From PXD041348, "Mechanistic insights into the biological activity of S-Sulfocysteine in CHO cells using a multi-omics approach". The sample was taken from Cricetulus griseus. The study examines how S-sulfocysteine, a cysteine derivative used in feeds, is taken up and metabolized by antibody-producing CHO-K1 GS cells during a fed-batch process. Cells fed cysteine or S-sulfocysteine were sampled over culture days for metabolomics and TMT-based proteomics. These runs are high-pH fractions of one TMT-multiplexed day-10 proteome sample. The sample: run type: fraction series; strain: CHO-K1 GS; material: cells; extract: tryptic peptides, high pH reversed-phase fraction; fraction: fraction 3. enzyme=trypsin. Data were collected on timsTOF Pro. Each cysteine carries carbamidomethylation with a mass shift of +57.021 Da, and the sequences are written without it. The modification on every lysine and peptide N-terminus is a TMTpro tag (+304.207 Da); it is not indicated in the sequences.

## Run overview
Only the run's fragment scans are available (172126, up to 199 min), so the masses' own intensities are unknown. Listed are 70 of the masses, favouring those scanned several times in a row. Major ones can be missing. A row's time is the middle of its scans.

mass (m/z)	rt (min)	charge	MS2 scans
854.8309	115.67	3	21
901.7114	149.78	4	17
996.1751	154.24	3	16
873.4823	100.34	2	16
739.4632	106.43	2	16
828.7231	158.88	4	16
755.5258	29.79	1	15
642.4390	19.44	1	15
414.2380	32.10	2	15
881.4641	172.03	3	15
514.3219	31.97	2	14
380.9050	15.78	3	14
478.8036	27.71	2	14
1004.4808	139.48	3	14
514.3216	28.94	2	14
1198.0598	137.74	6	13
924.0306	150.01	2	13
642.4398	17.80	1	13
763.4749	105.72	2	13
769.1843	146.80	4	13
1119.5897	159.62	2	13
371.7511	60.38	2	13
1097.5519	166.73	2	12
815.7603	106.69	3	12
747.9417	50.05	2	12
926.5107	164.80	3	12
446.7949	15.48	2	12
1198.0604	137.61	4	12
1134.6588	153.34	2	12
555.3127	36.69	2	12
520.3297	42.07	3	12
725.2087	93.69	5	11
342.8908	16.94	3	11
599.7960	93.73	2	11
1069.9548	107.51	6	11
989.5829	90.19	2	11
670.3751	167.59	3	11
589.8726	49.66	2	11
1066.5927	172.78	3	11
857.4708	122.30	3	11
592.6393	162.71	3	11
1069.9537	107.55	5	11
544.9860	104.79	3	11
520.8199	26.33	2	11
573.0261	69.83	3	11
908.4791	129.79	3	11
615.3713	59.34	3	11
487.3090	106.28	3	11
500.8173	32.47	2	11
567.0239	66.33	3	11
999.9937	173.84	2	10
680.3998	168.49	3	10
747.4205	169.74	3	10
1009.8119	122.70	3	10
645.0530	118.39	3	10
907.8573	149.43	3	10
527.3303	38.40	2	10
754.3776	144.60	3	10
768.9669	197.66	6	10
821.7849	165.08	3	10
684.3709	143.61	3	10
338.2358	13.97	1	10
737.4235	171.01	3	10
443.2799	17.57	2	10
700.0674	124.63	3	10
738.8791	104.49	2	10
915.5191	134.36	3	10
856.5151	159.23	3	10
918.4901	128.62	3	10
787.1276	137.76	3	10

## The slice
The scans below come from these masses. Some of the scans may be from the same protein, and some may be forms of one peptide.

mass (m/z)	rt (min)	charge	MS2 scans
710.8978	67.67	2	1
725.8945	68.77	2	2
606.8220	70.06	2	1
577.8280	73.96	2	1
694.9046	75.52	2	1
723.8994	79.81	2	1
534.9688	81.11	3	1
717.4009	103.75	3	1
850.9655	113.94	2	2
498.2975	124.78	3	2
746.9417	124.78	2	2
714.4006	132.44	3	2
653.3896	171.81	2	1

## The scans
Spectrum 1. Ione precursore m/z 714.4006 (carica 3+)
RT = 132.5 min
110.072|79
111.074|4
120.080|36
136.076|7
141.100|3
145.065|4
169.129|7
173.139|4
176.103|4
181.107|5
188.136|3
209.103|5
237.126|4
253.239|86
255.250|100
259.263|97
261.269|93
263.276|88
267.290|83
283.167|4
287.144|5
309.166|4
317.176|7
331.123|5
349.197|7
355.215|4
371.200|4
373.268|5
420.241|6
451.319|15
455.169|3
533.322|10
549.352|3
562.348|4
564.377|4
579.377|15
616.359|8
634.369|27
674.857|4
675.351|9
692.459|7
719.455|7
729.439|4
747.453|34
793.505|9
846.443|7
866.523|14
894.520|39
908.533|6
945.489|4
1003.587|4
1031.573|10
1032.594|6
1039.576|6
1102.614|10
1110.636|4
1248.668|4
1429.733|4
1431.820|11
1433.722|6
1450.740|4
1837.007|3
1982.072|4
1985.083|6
Peaks accounted for: 110.072 (Imm-H), 111.074 (Imm-H M+1), 120.080 (Imm-F), 420.241 (b1), 451.319 (y1), 455.169 (internal HAMD), 533.322 (b2), 562.348 (y2-NH3), 579.377 (y2), 616.359 (b3-H2O), 634.369 (b3), 692.459 (y3), 719.455 (a4), 729.439 (b4-H2O), 747.453 (b4), 793.505 (y4), 866.523 (a5), 894.520 (b5), 908.533 (y5), 1003.587 (a6), 1031.573 (b6), 1039.576 (y6), 1102.614 (b7)
Peptide candidates:
  DITLFHAMDTLQK, probability 99%
From: Metastasis-associated gene family, member 2 (Mta2, A0A061I8L9)

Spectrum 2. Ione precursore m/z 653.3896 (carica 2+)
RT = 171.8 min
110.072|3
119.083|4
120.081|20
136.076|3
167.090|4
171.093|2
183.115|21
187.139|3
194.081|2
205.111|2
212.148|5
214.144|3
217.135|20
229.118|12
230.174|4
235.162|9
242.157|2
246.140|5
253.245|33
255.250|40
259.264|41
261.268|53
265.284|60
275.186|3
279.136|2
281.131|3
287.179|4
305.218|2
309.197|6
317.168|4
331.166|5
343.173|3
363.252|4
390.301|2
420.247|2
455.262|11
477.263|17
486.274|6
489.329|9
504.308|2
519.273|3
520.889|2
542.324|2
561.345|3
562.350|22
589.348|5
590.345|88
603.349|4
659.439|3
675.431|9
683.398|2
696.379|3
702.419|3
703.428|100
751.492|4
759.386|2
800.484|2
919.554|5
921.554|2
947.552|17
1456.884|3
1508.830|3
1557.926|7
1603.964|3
Peaks accounted for: 120.081 (Imm-F), 229.118 (y2-NH3), 420.247 (b1), 477.263 (b2), 486.274 (internal PFLQ), 562.350 (a3), 590.345 (b3), 603.349 (y5), 675.431 (a4), 703.428 (b4), 800.484 (b5), 919.554 (a6), 947.552 (b6)
Peptide candidates:
  DGIIPFLQV, probability 99%
From: Solute carrier family 12 member 7 isoform X3 (Slc12a7, A0A8C2M7G0)

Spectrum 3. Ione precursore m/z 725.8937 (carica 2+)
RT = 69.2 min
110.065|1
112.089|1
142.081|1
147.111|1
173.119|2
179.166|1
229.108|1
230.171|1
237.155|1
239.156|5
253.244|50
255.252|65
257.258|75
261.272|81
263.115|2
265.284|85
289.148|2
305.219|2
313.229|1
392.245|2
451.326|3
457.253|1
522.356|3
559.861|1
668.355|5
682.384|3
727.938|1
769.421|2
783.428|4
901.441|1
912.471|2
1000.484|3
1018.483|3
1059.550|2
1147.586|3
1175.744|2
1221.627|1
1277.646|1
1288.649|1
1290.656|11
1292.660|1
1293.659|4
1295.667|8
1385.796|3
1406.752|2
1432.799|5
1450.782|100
Peaks accounted for: 392.245 (b1), 451.326 (y1), 522.356 (y2), 668.355 (b3), 682.384 (y3), 783.428 (y4), 912.471 (y5), 1000.484 (b6), 1059.550 (y6), 1450.782 (precursor)
Peptide candidates:
  SFETCAK, probability 90%
From: Solute carrier family 12 member 7 isoform X3 (Slc12a7, A0A8C2M7G0)

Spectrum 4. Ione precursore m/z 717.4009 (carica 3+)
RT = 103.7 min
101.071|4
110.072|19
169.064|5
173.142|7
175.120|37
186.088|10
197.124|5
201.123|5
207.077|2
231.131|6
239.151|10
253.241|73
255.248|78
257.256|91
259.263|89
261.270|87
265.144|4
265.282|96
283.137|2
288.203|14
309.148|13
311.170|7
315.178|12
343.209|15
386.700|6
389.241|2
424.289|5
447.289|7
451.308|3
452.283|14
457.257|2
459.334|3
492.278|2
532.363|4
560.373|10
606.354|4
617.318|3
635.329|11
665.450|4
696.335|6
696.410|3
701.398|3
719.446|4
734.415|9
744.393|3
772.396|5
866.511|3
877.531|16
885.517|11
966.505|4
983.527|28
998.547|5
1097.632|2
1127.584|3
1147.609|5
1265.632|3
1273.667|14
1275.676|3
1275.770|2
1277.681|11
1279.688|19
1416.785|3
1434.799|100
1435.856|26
Peaks accounted for: 101.071 (Imm-Q), 110.072 (Imm-H), 386.700 (b5²⁺), 617.318 (b4-H2O), 635.329 (b4), 696.410 (y4), 744.393 (a5), 772.396 (b5), 866.511 (y6), 998.547 (b7)
Peptide candidates:
  DGASHLIQSAGLGGMK, probability 90%
From: Solute carrier family 12 member 7 isoform X3 (Slc12a7, A0A8C2M7G0)
Further peaks fit a co-eluting peptide: FPGQLNADLR [z=2] - 175.120 (y1), 288.203 (y2), 606.354 (b3), 701.398 (y6), 734.415 (b4), 983.527 (y9), 1147.609 (b8)

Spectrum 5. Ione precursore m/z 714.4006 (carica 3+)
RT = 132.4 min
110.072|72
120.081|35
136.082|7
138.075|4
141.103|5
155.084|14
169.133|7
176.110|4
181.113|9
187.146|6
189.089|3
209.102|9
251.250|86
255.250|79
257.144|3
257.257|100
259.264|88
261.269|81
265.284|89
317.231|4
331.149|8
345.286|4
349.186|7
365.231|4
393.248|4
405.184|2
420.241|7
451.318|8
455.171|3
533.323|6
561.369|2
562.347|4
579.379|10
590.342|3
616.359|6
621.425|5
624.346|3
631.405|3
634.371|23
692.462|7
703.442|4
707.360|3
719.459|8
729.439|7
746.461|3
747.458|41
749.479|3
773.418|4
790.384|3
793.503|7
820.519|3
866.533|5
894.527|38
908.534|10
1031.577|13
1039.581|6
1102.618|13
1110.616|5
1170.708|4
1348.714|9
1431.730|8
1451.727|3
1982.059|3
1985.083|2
Same precursor as scan 1 and at about the same time. The peaks in common include scan 1's b6, b7, y1, y2, y3, y4, y5 and y6.
Peaks accounted for: 110.072 (Imm-H), 120.081 (Imm-F), 420.241 (b1), 451.318 (y1), 455.171 (internal HAMD), 533.323 (b2), 561.369 (y2-H2O), 562.347 (y2-NH3), 579.379 (y2), 616.359 (b3-H2O), 624.346 (y8²⁺), 634.371 (b3), 692.462 (y3), 719.459 (a4), 729.439 (b4-H2O), 747.458 (b4), 793.503 (y4), 866.533 (a5), 894.527 (b5), 908.534 (y5), 1031.577 (b6), 1039.581 (y6), 1102.618 (b7), 1110.616 (y7), 1431.730 (b10-H2O)
Peptide candidates:
  DITLFHAMDTLQK, probability 99%
From: Metastasis-associated gene family, member 2 (Mta2, A0A061I8L9)

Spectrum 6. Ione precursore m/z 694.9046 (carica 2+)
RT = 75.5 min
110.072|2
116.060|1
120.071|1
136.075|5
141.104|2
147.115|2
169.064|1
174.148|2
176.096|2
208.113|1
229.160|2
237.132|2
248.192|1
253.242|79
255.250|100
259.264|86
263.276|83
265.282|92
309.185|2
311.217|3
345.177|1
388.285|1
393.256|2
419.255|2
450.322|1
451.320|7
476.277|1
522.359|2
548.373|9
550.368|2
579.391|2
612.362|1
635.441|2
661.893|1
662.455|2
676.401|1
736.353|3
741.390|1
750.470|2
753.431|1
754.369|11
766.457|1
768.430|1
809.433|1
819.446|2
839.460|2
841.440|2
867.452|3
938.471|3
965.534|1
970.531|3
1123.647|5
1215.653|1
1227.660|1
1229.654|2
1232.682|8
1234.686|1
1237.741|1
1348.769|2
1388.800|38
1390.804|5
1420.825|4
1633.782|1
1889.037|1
Peaks accounted for: 136.075 (Imm-Y), 419.255 (b1), 451.320 (y1), 476.277 (b2), 522.359 (y2), 635.441 (y3), 736.353 (b4-H2O), 750.470 (y4), 754.369 (b4), 839.460 (a5), 867.452 (b5), 1388.800 (precursor)
Peptide candidates:
  NGYDLAK, probability 90%
From: Metastasis-associated gene family, member 2 (Mta2, A0A061I8L9)

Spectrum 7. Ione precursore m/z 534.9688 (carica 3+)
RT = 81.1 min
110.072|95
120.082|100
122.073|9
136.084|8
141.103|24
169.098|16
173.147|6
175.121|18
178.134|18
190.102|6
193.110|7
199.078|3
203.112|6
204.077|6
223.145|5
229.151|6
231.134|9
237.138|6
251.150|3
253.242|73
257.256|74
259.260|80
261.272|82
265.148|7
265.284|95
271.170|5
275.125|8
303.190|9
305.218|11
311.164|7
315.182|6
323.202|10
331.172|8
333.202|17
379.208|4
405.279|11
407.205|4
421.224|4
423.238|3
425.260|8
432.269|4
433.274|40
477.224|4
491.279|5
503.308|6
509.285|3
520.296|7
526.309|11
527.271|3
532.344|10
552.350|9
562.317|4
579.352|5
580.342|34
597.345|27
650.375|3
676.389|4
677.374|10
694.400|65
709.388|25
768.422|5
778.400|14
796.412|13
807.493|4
Peaks accounted for: 110.072 (Imm-H), 120.082 (Imm-F), 141.103 (internal PA-CO), 169.098 (internal PA), 175.121 (y1), 251.150 (internal HI), 405.279 (a1), 407.205 (internal PATH), 423.238 (internal ATHI), 425.260 (y3), 433.274 (b1), 509.285 (y4-NH3), 526.309 (y4), 552.350 (a2), 580.342 (b2), 597.345 (y5), 676.389 (y6-H2O), 677.374 (y6-NH3), 694.400 (y6), 709.388 (b3), 768.422 (a4), 778.400 (b4-H2O), 796.412 (b4), 807.493 (y7)
Peptide candidates:
  QFESLPATHIR, probability 99%
From: Metastasis-associated gene family, member 2 (Mta2, A0A061I8L9)

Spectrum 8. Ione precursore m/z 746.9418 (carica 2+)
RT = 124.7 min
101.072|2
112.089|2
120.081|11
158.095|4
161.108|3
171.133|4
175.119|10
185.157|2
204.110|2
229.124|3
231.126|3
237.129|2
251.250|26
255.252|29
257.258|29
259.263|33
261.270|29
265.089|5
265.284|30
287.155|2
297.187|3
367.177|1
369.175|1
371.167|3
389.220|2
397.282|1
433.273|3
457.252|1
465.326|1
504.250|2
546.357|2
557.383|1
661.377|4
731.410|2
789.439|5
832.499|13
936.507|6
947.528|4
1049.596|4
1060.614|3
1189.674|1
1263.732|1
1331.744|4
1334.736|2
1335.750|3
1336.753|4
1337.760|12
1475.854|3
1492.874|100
Peaks accounted for: 101.072 (Imm-Q), 120.081 (Imm-F), 158.095 (y1-NH3), 175.119 (y1), 433.273 (b1), 546.357 (b2), 557.383 (y5), 661.377 (b3), 789.439 (b4), 832.499 (y7), 936.507 (b5), 947.528 (y8), 1049.596 (b6), 1060.614 (y9), 1492.874 (precursor)
Peptide candidates:
  QIDQFLVVAR, probability 99%
From: Metastasis-associated gene family, member 2 (Mta2, A0A061I8L9)

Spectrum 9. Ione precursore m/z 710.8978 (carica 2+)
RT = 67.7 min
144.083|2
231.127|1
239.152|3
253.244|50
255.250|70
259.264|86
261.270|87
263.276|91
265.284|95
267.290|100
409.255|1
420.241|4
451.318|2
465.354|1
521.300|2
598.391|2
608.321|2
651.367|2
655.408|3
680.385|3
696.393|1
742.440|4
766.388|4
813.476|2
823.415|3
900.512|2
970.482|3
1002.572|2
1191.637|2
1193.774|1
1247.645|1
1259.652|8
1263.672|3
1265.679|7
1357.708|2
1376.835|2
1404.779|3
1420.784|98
Peaks accounted for: 420.241 (b1), 451.318 (y1), 598.391 (y2), 608.321 (b3), 655.408 (y3), 742.440 (y4), 766.388 (b5), 813.476 (y5), 823.415 (b6), 900.512 (y6), 970.482 (b7), 1420.784 (precursor)
Peptide candidates:
  DTSASGFK, probability 90%
From: Solute carrier family 12 member 7 isoform X3 (Slc12a7, A0A8C2M7G0)

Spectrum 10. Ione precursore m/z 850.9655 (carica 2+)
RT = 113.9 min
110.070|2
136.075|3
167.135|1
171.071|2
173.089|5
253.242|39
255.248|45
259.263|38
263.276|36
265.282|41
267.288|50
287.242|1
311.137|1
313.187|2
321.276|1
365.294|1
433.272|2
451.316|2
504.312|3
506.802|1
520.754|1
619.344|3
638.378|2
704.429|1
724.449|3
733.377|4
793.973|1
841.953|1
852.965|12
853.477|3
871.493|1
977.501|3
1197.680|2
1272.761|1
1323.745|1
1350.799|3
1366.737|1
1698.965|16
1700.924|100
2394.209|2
Peaks accounted for: 433.272 (b1), 451.316 (y1), 504.312 (b2), 619.344 (b3), 733.377 (b4), 841.953 (precursor-H2O²⁺), 853.477 (y4-H2O), 871.493 (y4), 977.501 (b6), 1700.924 (precursor)
Peptide candidates:
  QADNPFSWK, probability 90%
From: Solute carrier family 12 member 7 isoform X3 (Slc12a7, A0A8C2M7G0)

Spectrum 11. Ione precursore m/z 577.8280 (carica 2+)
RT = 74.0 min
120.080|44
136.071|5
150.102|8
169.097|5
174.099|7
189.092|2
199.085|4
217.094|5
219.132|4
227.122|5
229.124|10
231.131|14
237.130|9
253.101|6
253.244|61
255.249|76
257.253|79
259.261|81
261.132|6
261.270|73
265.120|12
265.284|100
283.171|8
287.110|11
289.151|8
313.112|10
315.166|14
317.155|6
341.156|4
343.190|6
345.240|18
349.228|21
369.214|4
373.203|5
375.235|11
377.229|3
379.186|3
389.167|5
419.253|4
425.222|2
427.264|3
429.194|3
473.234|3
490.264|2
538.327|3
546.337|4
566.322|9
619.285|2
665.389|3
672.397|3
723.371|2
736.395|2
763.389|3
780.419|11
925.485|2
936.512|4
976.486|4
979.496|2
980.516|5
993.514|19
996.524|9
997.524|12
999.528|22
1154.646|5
Peaks accounted for: 120.080 (Imm-F), 375.235 (y3), 419.253 (b1), 473.234 (y4-NH3), 490.264 (y4), 538.327 (a2), 566.322 (b2), 665.389 (b3), 736.395 (y6), 763.389 (b4-NH3), 780.419 (b4), 980.516 (b6), 1154.646 (precursor)
Peptide candidates:
  NFVDTVR, probability 85%
From: Solute carrier family 12 member 7 isoform X3 (Slc12a7, A0A8C2M7G0)

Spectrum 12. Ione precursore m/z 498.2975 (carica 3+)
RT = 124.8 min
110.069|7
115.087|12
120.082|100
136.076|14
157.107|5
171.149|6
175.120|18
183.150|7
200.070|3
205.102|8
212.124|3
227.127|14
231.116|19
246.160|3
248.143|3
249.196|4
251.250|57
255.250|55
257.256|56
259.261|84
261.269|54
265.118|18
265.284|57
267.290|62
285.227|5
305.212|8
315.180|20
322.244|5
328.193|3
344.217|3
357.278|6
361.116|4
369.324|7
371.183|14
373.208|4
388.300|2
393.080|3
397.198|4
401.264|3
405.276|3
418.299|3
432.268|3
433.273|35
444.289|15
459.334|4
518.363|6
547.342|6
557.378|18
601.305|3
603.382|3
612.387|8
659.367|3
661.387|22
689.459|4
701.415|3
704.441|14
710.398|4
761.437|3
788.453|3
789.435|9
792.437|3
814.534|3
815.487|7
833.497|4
The same neutral mass as scan 8, in a different charge state and at about the same time. The peaks in common include that scan's b1, b3, b4, y1 and y5.
Peaks accounted for: 120.082 (Imm-F), 157.107 (y1-H2O), 175.120 (y1), 246.160 (y2), 305.212 (whole tag), 328.193 (y3-NH3), 344.217 (y6-NH3²⁺), 405.276 (a1), 433.273 (b1), 444.289 (y4), 518.363 (a2), 557.378 (y5), 661.387 (b3), 704.441 (y6), 789.435 (b4), 815.487 (y7-NH3)
Peptide candidates:
  QIDQFLVVAR, probability 99%
From: Metastasis-associated gene family, member 2 (Mta2, A0A061I8L9)

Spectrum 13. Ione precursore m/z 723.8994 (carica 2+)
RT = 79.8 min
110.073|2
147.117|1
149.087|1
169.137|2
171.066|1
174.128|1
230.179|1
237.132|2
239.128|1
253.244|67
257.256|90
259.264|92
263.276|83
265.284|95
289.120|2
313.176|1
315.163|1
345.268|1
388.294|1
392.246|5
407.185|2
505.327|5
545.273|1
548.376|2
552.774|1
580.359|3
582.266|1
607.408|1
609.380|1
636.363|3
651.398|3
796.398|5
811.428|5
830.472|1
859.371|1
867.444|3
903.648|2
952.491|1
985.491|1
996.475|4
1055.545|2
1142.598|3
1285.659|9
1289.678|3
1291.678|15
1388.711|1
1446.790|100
Peaks accounted for: 392.246 (b1), 505.327 (b2), 580.359 (y2), 636.363 (b3), 651.398 (y3), 796.398 (b4), 811.428 (y4), 867.444 (b5), 996.475 (b6), 1055.545 (y6), 1446.790 (precursor)
Peptide candidates:
  SLMCAEK, probability 90%
From: Solute carrier family 12 member 7 isoform X3 (Slc12a7, A0A8C2M7G0)

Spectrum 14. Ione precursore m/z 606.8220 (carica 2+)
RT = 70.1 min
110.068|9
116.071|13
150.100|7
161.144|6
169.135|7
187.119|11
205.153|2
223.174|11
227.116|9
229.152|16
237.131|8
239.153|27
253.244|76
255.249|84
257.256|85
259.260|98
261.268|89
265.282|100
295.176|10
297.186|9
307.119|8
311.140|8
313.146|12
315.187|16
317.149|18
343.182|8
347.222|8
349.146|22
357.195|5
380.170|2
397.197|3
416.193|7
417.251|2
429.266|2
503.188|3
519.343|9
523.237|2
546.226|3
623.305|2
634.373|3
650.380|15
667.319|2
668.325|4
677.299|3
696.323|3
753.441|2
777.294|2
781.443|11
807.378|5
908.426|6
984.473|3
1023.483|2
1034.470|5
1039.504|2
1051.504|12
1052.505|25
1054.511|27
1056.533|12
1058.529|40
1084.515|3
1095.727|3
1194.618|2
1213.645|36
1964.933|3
Peaks accounted for: no ion series assigned
Peptide candidates: no reliable match

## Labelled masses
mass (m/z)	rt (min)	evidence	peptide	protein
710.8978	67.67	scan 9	DTSASGFK	Slc12a7
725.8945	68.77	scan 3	SFETCAK	Slc12a7
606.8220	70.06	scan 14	unknown	-
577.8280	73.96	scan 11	NFVDTVR	Slc12a7
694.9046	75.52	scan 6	NGYDLAK	Mta2
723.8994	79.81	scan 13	SLMCAEK	Slc12a7
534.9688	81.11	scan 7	QFESLPATHIR	Mta2
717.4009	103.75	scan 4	DGASHLIQSAGLGGMK	Slc12a7
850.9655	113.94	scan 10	QADNPFSWK	Slc12a7
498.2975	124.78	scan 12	QIDQFLVVAR	Mta2
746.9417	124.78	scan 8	QIDQFLVVAR	Mta2
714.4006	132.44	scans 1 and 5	DITLFHAMDTLQK	Mta2
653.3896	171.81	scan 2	DGIIPFLQV	Slc12a7

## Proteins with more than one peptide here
- Scans 1, 5, 6, 7, 8 and 12: 4 peptides of Metastasis-associated gene family, member 2 (Mta2, A0A061I8L9). These scans cover residues 93-103, 189-198 and 228-247 of its 668 residues.
- Scans 2, 3, 4, 9, 10, 11 and 13: 7 peptides of Solute carrier family 12 member 7 isoform X3 (Slc12a7, A0A8C2M7G0). These scans cover residues 319-325, 536-544, 751-757, 772-787, 801-816 and 995-1002 of its 1083 residues.